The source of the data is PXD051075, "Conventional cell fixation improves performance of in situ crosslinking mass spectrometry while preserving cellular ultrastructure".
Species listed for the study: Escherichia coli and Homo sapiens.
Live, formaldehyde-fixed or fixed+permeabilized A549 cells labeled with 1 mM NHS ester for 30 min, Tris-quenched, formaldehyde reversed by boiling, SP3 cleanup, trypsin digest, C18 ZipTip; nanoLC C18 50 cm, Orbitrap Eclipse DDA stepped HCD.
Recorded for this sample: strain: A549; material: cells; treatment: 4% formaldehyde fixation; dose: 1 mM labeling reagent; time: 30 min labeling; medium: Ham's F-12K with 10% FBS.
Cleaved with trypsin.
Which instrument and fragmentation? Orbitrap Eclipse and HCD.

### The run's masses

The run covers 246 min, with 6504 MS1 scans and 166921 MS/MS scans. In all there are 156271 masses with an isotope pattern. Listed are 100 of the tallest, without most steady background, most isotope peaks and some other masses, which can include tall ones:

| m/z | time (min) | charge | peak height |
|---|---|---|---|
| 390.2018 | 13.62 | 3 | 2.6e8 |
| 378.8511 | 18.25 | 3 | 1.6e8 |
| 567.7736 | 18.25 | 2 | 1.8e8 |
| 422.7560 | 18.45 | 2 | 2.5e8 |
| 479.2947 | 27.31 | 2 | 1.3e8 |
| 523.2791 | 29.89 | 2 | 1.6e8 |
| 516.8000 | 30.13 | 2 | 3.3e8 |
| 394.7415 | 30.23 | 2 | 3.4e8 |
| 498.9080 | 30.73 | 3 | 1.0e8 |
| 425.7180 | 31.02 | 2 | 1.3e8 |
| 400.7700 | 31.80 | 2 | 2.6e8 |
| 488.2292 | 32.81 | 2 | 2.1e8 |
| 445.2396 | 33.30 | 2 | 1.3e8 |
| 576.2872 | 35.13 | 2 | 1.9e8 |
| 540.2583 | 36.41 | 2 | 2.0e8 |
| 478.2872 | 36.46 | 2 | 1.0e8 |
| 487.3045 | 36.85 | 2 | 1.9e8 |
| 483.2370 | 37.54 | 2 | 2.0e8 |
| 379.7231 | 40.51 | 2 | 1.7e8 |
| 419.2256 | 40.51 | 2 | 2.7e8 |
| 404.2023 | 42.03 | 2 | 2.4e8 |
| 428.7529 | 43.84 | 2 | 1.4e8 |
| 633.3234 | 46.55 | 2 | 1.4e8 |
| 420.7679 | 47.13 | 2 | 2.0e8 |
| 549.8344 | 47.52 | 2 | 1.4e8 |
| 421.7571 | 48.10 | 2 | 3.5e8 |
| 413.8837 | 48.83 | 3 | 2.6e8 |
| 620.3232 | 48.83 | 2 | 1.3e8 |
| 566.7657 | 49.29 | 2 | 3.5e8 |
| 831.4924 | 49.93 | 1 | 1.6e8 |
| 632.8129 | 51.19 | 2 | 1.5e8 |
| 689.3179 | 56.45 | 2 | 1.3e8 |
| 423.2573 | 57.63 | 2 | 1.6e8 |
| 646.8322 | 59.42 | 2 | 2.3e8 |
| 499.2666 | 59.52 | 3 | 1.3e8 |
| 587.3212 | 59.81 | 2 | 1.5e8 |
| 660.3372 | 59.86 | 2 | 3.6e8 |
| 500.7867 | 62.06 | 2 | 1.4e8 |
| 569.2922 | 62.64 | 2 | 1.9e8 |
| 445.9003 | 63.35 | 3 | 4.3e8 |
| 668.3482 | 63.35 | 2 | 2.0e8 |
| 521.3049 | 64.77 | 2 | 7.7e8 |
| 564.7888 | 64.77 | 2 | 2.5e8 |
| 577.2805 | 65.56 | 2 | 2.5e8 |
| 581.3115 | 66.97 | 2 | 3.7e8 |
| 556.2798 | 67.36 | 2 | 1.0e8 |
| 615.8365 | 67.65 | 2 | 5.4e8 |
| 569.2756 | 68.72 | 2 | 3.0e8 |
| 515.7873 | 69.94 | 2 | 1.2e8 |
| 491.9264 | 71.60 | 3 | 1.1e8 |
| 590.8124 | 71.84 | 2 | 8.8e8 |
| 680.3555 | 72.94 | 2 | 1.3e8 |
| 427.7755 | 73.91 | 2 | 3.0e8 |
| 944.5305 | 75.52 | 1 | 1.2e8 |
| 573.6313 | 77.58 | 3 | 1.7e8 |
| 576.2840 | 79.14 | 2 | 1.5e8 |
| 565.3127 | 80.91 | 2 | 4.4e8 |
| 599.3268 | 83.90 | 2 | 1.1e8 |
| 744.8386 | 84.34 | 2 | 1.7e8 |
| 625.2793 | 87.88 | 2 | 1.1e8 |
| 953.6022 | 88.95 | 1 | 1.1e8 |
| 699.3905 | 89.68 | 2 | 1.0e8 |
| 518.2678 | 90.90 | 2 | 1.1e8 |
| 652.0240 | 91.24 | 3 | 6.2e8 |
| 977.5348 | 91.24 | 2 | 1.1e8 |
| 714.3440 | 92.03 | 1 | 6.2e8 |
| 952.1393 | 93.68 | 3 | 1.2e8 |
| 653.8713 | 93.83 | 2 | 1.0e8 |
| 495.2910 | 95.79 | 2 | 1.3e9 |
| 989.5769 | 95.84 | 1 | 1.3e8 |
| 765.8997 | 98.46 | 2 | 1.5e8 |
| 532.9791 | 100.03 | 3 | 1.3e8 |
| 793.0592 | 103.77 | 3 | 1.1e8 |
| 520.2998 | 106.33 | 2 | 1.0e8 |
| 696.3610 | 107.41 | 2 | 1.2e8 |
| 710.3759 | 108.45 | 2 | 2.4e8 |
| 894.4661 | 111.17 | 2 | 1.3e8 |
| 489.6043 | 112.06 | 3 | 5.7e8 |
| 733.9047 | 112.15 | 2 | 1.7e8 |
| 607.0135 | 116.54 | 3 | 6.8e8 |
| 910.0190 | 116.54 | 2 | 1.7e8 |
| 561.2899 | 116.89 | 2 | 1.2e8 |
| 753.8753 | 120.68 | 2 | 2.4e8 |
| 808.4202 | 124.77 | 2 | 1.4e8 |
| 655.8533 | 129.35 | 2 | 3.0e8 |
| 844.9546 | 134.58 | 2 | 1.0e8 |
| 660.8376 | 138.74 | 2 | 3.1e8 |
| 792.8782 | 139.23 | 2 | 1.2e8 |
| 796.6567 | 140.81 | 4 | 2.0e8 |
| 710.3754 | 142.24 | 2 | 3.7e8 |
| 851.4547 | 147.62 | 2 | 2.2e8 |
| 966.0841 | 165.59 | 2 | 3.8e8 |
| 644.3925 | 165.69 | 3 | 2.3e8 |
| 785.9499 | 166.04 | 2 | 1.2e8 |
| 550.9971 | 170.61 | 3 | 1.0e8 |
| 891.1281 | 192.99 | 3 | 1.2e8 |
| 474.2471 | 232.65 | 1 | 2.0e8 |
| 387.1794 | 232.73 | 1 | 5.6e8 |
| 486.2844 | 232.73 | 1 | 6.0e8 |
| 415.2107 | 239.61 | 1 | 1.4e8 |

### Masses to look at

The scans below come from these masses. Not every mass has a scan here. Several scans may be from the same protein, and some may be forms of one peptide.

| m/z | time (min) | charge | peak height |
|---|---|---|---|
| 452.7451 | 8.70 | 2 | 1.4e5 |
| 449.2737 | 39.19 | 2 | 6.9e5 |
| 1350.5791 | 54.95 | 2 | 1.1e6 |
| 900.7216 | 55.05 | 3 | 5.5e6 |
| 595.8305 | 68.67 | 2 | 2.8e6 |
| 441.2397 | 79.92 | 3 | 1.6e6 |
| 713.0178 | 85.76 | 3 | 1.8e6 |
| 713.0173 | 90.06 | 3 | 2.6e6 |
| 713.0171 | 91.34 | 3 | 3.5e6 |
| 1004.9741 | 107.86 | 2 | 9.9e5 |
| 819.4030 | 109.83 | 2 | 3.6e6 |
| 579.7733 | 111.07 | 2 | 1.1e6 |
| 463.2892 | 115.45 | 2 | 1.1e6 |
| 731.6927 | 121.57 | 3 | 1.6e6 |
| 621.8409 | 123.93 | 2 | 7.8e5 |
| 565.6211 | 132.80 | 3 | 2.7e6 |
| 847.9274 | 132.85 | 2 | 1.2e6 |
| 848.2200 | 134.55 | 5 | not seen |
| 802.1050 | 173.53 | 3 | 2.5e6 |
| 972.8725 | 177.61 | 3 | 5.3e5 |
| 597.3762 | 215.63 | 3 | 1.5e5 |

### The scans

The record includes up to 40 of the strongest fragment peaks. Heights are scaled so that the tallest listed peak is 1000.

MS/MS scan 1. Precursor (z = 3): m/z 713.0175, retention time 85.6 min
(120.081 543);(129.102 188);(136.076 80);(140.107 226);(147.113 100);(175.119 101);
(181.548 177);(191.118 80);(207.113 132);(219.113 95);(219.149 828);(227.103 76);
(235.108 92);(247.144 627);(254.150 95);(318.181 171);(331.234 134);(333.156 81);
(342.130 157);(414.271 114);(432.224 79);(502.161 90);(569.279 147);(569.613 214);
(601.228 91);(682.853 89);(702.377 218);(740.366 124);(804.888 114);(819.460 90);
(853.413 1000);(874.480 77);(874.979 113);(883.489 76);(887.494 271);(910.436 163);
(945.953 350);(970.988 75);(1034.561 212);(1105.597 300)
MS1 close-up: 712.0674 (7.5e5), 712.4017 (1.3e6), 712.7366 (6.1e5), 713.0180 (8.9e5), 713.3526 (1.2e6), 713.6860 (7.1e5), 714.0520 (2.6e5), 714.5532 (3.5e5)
Likeliest peptide: VFANPEDC(cam)VAFGKGENAK(prop)K
Confidence: 0.90
Labelled peaks:
immonium F 120.081
y1-H2O+ 129.102
y1+ 147.113
int. FA-CO 191.118
int. FA 219.113
a2+ 219.149
int. PE 227.103
b2+ 247.144
b3+ 318.181
y2+ 331.234
int. FAN 333.156
int. PED 342.130
b4+ 432.224
int. PEDC(cam) 502.161
int. PEDC(cam)V 601.228
y12++ 682.853
y6+ 702.377
y13++ 740.366
y14++ 804.888
y15++ 853.413
y8+ 887.494
y16++ 910.436
y17++ 945.953
y9+ 1034.561
y10+ 1105.597

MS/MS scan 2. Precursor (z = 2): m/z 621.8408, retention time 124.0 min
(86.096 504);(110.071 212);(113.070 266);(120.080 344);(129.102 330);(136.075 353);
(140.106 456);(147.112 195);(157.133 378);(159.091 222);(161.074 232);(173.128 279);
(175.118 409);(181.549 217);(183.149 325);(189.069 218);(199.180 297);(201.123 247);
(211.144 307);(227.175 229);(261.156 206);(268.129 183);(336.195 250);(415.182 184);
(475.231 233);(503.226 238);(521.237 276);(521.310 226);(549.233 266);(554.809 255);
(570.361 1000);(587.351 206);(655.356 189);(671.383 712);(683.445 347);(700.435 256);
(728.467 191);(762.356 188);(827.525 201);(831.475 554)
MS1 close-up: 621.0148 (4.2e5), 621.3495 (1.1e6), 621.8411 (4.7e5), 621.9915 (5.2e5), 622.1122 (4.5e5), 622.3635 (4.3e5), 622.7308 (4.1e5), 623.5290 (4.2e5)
Likeliest peptide: GMEELIPLVNK
Confidence: 0.99
Labelled peaks:
immonium L/I 86.096
y1-H2O+ 129.102
y1+ 147.112
a2+ 161.074
b2+ 189.069
y2+ 261.156
y5+ 570.361
y6+ 683.445

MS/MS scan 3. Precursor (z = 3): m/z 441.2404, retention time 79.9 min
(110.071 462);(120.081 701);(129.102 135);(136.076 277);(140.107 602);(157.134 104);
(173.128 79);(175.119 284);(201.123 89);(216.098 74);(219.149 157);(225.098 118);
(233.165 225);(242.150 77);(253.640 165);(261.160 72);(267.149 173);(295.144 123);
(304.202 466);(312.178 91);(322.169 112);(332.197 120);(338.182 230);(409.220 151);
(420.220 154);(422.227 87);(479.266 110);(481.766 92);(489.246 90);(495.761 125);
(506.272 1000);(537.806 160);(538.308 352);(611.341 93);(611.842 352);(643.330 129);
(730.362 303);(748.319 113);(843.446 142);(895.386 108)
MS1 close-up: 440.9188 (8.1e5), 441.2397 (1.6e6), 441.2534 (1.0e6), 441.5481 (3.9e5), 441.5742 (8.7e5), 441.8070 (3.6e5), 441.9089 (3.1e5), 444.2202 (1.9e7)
Likeliest peptide: K(prop)FFLSHPAYR
Confidence: 0.85
Labelled peaks:
immonium H 110.071
immonium F 120.081
immonium Y 136.076
a1+ 157.134
int. LS-CO 173.128
y1+ 175.119
int. LS 201.123
int. SH 225.098
int. FL-CO 233.165
y4++ 253.640
int. FL 261.160
int. FF-CO 267.149
int. FF 295.144
a2+ 304.202
y5++ 322.169
b2+ 332.197
y2+ 338.182
y3+ 409.220
y7++ 422.227
b3+ 479.266
y4-NH3+ 489.246
y8++ 495.761
y4+ 506.272
y5+ 643.330
y6+ 730.362
y7+ 843.446

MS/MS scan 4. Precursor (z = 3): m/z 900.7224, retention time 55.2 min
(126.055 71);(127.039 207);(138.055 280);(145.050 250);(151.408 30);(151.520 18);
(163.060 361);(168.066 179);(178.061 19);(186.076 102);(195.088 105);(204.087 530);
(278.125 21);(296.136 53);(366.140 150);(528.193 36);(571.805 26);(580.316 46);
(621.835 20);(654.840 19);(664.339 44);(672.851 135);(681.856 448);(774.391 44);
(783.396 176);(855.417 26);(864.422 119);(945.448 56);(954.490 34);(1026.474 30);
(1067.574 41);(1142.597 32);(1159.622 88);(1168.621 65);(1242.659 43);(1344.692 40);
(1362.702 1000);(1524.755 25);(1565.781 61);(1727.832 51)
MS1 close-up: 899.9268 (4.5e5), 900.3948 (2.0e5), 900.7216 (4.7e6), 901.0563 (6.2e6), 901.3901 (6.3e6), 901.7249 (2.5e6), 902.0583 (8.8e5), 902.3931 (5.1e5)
Likeliest peptide: GHTLTLN(HexNAc2Hex7)FTR
Confidence: 0.90
Labelled peaks:
HexNAc fragment 138.055
HexNAc-2H2O 168.066
HexNAc-H2O 186.076
b2+ 195.088
HexNAc 204.087
b3-H2O+ 278.125
b3+ 296.136
HexHexNAc 366.140
Hex2HexNAc 528.193
Y0++ 580.316
Y1++ 681.856
Y2++ 783.396
Y3++ 864.422
Y4++ 945.448
Y5++ 1026.474
Y0+ 1159.622
Y1+ 1362.702
Y2+ 1565.781
Y3+ 1727.832

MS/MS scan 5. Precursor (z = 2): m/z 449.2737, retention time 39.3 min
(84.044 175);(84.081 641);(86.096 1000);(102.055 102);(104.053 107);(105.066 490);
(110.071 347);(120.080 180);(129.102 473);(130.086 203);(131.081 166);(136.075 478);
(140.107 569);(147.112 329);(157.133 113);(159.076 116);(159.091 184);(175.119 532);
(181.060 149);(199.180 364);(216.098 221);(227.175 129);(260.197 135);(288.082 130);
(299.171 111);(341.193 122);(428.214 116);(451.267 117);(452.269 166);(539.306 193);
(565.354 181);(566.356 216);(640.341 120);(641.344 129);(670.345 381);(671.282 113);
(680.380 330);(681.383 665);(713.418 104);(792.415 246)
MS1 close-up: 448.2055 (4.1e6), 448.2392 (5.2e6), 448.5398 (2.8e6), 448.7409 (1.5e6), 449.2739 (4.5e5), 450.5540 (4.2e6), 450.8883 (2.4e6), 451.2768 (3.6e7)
Likeliest peptide: K(prop)NEPIIK
Confidence: 0.70
Also possible: K(prop)NEPLLK, probability 0.05
Labelled peaks for the first candidate:
immonium E-H2O 84.044
immonium K-NH3 84.081
immonium L/I 86.096
immonium E 102.055
y1-H2O+ 129.102
y1-NH3+ 130.086
y1+ 147.112
a1+ 157.133
y2+ 260.197
b2+ 299.171
b3+ 428.214
y6+ 713.418

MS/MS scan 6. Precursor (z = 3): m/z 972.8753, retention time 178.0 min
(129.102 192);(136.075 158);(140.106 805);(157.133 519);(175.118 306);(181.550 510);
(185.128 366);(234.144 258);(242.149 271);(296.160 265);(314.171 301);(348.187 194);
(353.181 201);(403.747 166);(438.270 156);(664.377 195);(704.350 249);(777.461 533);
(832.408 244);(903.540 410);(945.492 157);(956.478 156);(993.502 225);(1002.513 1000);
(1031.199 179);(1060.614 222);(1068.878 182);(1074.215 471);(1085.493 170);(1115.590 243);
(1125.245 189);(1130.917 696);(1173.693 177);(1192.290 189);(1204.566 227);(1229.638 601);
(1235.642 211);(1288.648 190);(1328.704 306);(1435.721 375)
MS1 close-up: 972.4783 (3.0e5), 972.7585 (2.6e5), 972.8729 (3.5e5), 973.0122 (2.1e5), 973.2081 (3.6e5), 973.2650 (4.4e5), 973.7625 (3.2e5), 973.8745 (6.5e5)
Likeliest peptide: HLTLAQLPSVLTGSGLVNIGLQC(cam)QQLR
Confidence: 0.90
Labelled peaks:
y1+ 175.118
b6+ 664.377
y5+ 704.350
b7+ 777.461
y6+ 832.408
y7+ 945.492
y8+ 1002.513
b10+ 1060.614
y9+ 1115.590
b11+ 1173.693
y10+ 1229.638
y11+ 1328.704

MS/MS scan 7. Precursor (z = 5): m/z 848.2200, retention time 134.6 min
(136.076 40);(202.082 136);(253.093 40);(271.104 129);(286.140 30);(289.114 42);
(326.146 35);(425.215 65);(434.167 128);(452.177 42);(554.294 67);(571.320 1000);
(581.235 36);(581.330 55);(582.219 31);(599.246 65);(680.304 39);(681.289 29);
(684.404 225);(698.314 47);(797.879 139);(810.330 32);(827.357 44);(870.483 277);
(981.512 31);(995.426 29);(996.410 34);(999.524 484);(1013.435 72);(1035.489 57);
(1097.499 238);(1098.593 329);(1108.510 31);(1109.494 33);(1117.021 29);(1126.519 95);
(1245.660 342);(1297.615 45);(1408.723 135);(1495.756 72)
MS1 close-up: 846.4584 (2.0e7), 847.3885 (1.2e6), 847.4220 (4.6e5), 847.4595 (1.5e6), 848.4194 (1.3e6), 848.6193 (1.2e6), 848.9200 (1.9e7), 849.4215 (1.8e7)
Likeliest peptide: TDM(ox)AGPK(prop)ATKSPEEGAETPVYLALLPPDAEGPHGQFVSEK
Confidence: 0.15
Also possible: TDM(ox)AGPKATK(prop)SPEEGAETPVYLALLPPDAEGPHGQFVSEK, probability 0.10
Labelled peaks for the first candidate:
immonium Y 136.076
y15++ 797.879
b8-NH3+ 827.357
b20++ 1035.489
b21-NH3++ 1108.510
b21++ 1117.021

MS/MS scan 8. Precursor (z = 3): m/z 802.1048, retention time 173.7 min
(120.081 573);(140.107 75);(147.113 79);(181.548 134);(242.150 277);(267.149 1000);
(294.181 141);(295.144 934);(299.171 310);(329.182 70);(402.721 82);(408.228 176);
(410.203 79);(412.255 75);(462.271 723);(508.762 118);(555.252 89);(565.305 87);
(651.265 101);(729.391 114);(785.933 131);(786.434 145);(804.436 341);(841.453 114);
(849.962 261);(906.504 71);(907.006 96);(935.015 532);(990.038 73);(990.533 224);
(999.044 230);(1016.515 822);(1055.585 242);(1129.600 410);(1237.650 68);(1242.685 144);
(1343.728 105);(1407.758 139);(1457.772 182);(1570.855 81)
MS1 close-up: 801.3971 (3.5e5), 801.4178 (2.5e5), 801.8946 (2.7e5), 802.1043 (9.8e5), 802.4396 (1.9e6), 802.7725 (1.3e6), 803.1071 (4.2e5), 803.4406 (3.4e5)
Likeliest peptide: FFLQGIQLNTILPDARDPAFK
Confidence: 0.99
Labelled peaks:
immonium F 120.081
y1+ 147.113
int. LQ 242.150
a2+ 267.149
y2+ 294.181
b2+ 295.144
int. LQG 299.171
int. LNT 329.182
y7++ 402.721
b3+ 408.228
int. LQGI 412.255
y4+ 462.271
y9++ 508.762
int. PDARD 555.252
y10++ 565.305
y13++ 729.391
y14++ 785.933
y14++ 13C 786.434
y7+ 804.436
y15-NH3++ 841.453
y15++ 849.962
y16++ 906.504
y16++ 13C 907.006
y17++ 935.015
y18-H2O++ 990.038
y18-NH3++ 990.533
y18++ 999.044
y9+ 1016.515
y19++ 1055.585
y10+ 1129.600
y11+ 1242.685
y12+ 1343.728
y13+ 1457.772
y14+ 1570.855

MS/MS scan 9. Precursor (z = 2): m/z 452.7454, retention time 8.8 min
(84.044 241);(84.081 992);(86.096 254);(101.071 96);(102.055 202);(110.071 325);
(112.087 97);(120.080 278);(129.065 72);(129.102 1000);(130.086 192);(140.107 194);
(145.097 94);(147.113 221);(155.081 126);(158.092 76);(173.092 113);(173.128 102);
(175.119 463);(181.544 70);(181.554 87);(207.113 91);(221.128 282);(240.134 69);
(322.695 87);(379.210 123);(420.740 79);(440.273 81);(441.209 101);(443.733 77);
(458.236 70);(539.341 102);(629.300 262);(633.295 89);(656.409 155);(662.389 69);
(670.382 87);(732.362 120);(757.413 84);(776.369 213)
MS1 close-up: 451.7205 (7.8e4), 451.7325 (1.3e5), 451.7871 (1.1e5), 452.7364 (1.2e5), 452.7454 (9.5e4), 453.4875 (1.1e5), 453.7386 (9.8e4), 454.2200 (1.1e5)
Likeliest peptide: FSMVHKR
Confidence: 0.99
Labelled peaks:
immonium K-NH3 84.081
immonium H 110.071
immonium R-NH3 112.087
immonium F 120.080
y1-NH3+ 158.092
y1+ 175.119
a2+ 207.113
y6++ 379.210
y3+ 440.273
y4+ 539.341
y5+ 670.382
y6+ 757.413

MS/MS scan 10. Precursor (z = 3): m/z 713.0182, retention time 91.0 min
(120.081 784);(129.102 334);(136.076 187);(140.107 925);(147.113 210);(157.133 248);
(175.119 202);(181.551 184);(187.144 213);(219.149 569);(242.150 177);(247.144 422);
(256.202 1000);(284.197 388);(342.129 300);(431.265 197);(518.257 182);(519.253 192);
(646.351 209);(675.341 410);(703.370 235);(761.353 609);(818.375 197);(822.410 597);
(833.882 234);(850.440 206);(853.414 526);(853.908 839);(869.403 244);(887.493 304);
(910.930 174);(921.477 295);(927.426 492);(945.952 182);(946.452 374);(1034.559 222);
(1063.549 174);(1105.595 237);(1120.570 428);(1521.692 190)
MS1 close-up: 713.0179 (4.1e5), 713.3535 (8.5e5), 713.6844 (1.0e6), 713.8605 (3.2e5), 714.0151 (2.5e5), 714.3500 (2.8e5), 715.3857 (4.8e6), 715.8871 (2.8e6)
Likeliest peptide: K(prop)VFANPEDC(cam)VAFGKGENAK
Confidence: 0.90
Labelled peaks:
immonium F 120.081
y1-H2O+ 129.102
y1+ 147.113
a1+ 157.133
int. VF-CO 219.149
int. VF 247.144
a2+ 256.202
b2+ 284.197
int. PED 342.129
b3+ 431.265
y5+ 518.257
y6+ 646.351
y7+ 703.370
y14++ 761.353
y15++ 818.375
y8+ 850.440
y9+ 921.477
y17++ 927.426
y14+ 1521.692

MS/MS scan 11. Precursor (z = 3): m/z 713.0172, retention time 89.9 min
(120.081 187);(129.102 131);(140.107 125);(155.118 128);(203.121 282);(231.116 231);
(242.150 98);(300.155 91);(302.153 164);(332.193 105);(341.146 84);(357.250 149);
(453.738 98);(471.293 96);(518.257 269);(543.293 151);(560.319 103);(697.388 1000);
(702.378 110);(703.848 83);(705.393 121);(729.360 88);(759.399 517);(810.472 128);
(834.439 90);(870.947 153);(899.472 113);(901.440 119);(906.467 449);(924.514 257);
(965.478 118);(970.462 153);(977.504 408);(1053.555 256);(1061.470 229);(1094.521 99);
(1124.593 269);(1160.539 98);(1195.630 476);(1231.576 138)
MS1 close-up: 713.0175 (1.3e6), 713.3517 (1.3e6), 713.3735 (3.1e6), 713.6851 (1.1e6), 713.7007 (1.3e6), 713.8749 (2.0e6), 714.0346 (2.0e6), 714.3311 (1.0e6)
Likeliest peptide: KVFANPEDC(cam)VAFGK(prop)GENAK
Confidence: 0.90
Labelled peaks:
immonium F 120.081
y1-H2O+ 129.102
y3+ 332.193
int. NPE 341.146
y8++ 453.738
y5+ 518.257
b5-NH3+ 543.293
b5+ 560.319
y6+ 702.378
y7+ 759.399
b8+ 901.440
y8+ 906.467
y9+ 977.504
b9+ 1061.470
b10+ 1160.539
b11+ 1231.576

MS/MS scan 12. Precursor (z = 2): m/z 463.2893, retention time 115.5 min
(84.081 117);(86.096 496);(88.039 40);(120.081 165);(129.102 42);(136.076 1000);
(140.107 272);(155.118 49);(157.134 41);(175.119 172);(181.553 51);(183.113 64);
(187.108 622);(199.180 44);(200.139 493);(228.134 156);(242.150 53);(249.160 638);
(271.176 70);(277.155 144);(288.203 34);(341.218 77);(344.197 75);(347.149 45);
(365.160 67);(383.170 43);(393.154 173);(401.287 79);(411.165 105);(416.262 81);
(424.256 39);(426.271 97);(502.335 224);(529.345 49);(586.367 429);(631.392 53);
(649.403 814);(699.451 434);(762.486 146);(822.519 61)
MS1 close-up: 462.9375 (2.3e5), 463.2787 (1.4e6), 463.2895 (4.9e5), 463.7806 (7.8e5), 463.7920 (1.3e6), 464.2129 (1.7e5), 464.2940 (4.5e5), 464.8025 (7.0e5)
Likeliest peptide: unassigned

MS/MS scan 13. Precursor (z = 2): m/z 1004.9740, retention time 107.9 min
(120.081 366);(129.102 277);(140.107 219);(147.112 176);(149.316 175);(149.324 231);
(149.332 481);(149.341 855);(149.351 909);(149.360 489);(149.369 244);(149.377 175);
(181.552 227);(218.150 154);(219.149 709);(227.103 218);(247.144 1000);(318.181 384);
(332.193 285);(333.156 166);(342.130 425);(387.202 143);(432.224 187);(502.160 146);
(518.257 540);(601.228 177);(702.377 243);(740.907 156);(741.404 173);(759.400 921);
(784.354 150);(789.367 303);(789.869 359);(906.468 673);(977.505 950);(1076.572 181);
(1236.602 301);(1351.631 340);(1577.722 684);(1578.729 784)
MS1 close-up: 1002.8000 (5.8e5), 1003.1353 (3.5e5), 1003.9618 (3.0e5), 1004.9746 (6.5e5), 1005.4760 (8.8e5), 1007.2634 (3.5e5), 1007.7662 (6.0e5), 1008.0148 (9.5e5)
Compared with scan 11, the neutral mass is about 128.10 Da lighter. Recurring here: that scan's y3+, y5+, y6+, y7+, y8+ and y9+. Moved by the same mass: scan 11's b5+ to 432.224 (b4+ here).
Likeliest peptide: VFANPEDC(cam)VAFGK(prop)GENAK
Confidence: 0.90
Labelled peaks:
immonium F 120.081
y1-H2O+ 129.102
y1+ 147.112
y2+ 218.150
a2+ 219.149
int. PE 227.103
b2+ 247.144
b3+ 318.181
y3+ 332.193
int. FAN 333.156
int. PED 342.130
b4+ 432.224
int. PEDC(cam) 502.160
y5+ 518.257
int. PEDC(cam)V 601.228
y6+ 702.377
y7+ 759.400
y14++ 789.367
y14++ 13C 789.869
y8+ 906.468
y9+ 977.505
y10+ 1076.572
y11+ 1236.602
y12+ 1351.631
y14+ 1577.722
y14+ 13C 1578.729

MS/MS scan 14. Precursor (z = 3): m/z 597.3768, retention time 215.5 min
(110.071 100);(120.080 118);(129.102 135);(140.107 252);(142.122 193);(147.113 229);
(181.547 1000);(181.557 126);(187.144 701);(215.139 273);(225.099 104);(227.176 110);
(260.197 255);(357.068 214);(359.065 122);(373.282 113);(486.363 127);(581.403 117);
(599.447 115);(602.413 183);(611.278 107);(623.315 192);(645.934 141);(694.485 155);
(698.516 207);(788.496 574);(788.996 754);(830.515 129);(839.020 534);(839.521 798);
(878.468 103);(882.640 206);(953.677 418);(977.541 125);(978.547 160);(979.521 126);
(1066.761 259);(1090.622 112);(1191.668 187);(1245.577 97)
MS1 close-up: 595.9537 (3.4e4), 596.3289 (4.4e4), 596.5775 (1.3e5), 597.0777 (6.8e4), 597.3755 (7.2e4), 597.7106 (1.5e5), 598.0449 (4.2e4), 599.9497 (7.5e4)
Likeliest peptide: LTGDLSHLAAIVILLLK
Confidence: 0.99
Labelled peaks:
immonium H 110.071
y1-H2O+ 129.102
y1+ 147.113
y3++ 187.144
b2+ 215.139
int. SH 225.099
int. IL 227.176
y2+ 260.197
y3+ 373.282
y4+ 486.363
y5+ 599.447
y11++ 602.413
y12++ 645.934
y6+ 698.516
y15++ 788.496
y15++ 13C 788.996
y16-NH3++ 830.515
y16++ 839.020
y16++ 13C 839.521
y8+ 882.640
y9+ 953.677
b10+ 979.521
y10+ 1066.761
b12+ 1191.668

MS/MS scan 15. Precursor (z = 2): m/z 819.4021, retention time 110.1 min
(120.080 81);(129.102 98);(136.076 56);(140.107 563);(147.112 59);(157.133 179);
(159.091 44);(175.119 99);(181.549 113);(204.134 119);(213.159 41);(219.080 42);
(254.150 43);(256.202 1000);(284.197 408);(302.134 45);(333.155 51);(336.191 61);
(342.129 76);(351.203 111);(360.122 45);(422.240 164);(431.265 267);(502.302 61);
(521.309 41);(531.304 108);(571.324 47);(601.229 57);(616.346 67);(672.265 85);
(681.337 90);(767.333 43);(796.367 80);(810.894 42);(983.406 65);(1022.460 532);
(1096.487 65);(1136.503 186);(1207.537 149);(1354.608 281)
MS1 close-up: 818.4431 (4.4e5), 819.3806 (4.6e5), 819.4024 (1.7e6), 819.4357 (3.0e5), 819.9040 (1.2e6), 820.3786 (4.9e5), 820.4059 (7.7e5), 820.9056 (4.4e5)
Relative to scan 10, the neutral mass is about 499.24 Da lighter. Shared peaks include that scan's b2+, b3+ and y1+. Moved by the same mass: scan 10's y7+ to 204.134 (y2+ here), y8+ to 351.203 (y3+ here), y9+ to 422.240 (y4+ here), y14+ to 1022.460 (y9+ here).
Likeliest peptide: K(prop)VFANPEDC(cam)VAFGK
Confidence: 0.90
Labelled peaks:
immonium F 120.080
y1-H2O+ 129.102
y1+ 147.112
a1+ 157.133
y2+ 204.134
a2+ 256.202
b2+ 284.197
int. FAN 333.155
int. PED 342.129
y3+ 351.203
y4+ 422.240
b3+ 431.265
b4+ 502.302
y5+ 521.309
int. PEDC(cam)V 601.229
b5+ 616.346
int. PEDC(cam)VA 672.265
y6+ 681.337
y7+ 796.367
prec-NH3++ 810.894
y9+ 1022.460
y10+ 1136.503
y11+ 1207.537
y12+ 1354.608

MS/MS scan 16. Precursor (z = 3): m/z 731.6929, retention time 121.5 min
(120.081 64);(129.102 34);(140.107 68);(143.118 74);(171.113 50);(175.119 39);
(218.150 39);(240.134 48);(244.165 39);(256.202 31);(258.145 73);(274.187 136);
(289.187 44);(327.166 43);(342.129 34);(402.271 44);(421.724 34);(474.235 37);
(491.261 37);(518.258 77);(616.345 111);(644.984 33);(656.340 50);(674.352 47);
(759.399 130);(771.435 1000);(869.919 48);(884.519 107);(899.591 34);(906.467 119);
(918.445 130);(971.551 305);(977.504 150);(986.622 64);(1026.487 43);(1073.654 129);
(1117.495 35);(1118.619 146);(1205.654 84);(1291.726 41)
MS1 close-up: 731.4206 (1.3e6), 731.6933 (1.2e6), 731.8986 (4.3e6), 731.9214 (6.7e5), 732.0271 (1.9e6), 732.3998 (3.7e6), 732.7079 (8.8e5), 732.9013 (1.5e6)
Likeliest peptide: K(prop)VFANPEDC(cam)VAFGK(prop)GENAK
Confidence: 0.30
Also possible: (prop)-KVFANPEDC(cam)VAFGK(prop)GENAK, probability 0.05
Labelled peaks for the first candidate:
immonium F 120.081
y1-H2O+ 129.102
y2+ 218.150
a2+ 256.202
int. PED 342.129
b7++ 421.724
y5+ 518.258
b5+ 616.345
y7+ 759.399
y8+ 906.467
y9+ 977.504
b9+ 1117.495

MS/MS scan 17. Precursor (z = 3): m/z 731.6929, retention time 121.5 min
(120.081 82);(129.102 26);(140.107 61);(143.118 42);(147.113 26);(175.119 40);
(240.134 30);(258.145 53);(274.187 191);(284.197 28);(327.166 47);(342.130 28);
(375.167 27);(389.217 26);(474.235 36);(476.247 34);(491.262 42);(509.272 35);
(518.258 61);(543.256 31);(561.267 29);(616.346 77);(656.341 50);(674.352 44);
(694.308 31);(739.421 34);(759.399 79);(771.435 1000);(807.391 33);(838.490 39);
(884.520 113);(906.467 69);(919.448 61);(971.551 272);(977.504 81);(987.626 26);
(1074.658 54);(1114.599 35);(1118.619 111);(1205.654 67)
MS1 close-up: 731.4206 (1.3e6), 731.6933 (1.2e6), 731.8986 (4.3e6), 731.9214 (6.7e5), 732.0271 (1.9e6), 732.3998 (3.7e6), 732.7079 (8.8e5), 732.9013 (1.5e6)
Likeliest peptide: K(prop)VFANPEDC(cam)VAFGK(prop)GENAK
Confidence: 0.40
Labelled peaks:
immonium F 120.081
y1-H2O+ 129.102
y1+ 147.113
b2+ 284.197
y5+ 518.258
b5+ 616.346
y7+ 759.399
y8+ 906.467
y9+ 977.504

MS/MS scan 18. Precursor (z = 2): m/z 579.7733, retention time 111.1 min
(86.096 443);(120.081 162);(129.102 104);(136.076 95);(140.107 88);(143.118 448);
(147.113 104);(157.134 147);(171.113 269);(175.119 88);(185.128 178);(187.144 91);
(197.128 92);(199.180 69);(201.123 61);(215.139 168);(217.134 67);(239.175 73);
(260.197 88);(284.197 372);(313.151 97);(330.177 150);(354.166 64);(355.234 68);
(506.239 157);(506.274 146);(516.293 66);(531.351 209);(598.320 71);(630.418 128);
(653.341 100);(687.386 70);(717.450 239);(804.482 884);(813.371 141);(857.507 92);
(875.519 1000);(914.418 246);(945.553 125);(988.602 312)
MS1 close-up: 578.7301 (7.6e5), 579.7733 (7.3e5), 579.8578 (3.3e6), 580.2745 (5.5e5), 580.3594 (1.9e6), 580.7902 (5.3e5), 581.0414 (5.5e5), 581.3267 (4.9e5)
Likeliest peptide: FPTC(cam)FPSFR
Confidence: 0.90
Labelled peaks:
immonium F 120.081
y1+ 175.119
a2+ 217.134
y8++ 506.239
y4+ 506.274
y5+ 653.341
y6+ 813.371
y7+ 914.418

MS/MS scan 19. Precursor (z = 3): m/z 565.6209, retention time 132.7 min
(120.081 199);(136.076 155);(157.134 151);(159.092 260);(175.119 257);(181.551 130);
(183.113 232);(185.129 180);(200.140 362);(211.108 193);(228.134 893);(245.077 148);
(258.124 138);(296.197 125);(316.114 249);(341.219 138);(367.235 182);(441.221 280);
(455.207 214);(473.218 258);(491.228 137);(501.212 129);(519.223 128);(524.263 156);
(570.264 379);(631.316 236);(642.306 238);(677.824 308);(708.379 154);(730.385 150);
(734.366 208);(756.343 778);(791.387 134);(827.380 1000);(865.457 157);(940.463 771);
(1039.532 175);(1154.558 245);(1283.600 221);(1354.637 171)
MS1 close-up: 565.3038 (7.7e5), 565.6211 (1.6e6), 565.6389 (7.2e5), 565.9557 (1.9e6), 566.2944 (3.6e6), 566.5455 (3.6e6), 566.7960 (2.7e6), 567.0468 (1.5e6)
Likeliest peptide: INLAEDVLAWEHER
Confidence: 0.99
Labelled peaks:
int. LA-CO 157.134
immonium W 159.092
y1+ 175.119
int. LA 185.129
a2+ 200.140
b2-NH3+ 211.108
b2+ 228.134
int. ED 245.077
int. AW 258.124
int. AED 316.114
b3+ 341.219
y3+ 441.221
y4+ 570.264
y10++ 642.306
y11++ 677.824
y12++ 734.366
y5+ 756.343
y13++ 791.387
y6+ 827.380
y7+ 940.463
y8+ 1039.532
y9+ 1154.558
y10+ 1283.600
y11+ 1354.637

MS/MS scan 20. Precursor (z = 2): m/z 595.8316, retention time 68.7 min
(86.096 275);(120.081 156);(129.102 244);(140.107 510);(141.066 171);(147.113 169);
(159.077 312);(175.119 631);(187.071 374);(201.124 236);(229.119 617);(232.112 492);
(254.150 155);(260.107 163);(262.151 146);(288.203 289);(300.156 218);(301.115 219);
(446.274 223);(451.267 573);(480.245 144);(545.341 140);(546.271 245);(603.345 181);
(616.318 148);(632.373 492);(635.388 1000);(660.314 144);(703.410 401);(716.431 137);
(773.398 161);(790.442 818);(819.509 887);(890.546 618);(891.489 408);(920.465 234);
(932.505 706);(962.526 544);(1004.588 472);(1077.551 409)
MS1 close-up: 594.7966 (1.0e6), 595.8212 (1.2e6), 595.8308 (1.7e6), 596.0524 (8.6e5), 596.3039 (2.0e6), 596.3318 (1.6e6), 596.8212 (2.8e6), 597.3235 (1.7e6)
Likeliest peptide: GENAK(prop)K(prop)YLR
Confidence: 0.90
Labelled peaks:
immonium L/I 86.096
a2+ 159.077
y1+ 175.119
b2+ 187.071
y2+ 288.203
b3+ 301.115
y3+ 451.267
y4+ 635.388
y5+ 819.509
y6+ 890.546
y7+ 1004.588

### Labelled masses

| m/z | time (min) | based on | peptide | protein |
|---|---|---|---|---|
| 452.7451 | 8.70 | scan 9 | FSMVHKR | NCLN |
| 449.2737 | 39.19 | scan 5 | K(prop)NEPIIK (uncertain) | SEC31A (or a close relative), if the peptide is right |
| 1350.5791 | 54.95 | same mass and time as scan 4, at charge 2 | GHTLTLN(HexNAc2Hex7)FTR | LAMP1 |
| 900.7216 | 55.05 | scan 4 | GHTLTLN(HexNAc2Hex7)FTR | LAMP1 |
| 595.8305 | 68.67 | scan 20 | GENAK(prop)K(prop)YLR | MGST1 |
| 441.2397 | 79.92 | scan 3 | K(prop)FFLSHPAYR | DNM2 (or a close relative) |
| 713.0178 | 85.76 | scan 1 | VFANPEDC(cam)VAFGKGENAK(prop)K | MGST1 |
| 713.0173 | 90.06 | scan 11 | KVFANPEDC(cam)VAFGK(prop)GENAK | MGST1 |
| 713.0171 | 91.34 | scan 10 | K(prop)VFANPEDC(cam)VAFGKGENAK | MGST1 |
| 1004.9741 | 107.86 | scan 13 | VFANPEDC(cam)VAFGK(prop)GENAK | MGST1 |
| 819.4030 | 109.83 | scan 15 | K(prop)VFANPEDC(cam)VAFGK | MGST1 |
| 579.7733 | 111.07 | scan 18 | FPTC(cam)FPSFR | ANAPC4 |
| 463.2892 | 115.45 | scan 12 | unassigned | - |
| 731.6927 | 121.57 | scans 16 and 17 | K(prop)VFANPEDC(cam)VAFGK(prop)GENAK (only a guess) | MGST1, if the peptide is right |
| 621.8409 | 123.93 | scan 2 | GMEELIPLVNK | DNM2 |
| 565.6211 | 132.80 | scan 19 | INLAEDVLAWEHER | NCLN |
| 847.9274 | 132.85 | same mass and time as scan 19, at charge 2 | INLAEDVLAWEHER | NCLN |
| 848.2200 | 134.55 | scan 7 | TDM(ox)AGPK(prop)ATKSPEEGAETPVYLALLPPDAEGPHGQFVSEK (only a guess) | CBR1, if the peptide is right |
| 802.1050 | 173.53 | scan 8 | FFLQGIQLNTILPDARDPAFK | LAMP1 |
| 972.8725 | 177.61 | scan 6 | HLTLAQLPSVLTGSGLVNIGLQC(cam)QQLR | FBXL18 |
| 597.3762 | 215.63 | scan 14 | LTGDLSHLAAIVILLLK | KDELR2 |

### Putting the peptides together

- Scans 1, 10, 11, 13, 15 and 20: 5 peptides of Microsomal glutathione S-transferase 1 (MGST1, P10620). These scans cover residues 42-64 of its 155 residues. Scans 16 and 17 may belong here too.
- Scans 2 and 3: 2 peptides of Dynamin-2 (DNM2, P50570). These scans cover residues 5-15 and 257-266 of its 870 residues. 1 of the peptides could also come from a close relative.
- Scans 4 and 8: 2 peptides of Lysosome-associated membrane glycoprotein 1 (LAMP1, P11279). These scans cover residues 97-106 and 299-319 of its 417 residues.
- Scans 9 and 19: 2 peptides of BOS complex subunit NCLN (NCLN, Q969V3). These scans cover residues 354-374 of its 563 residues.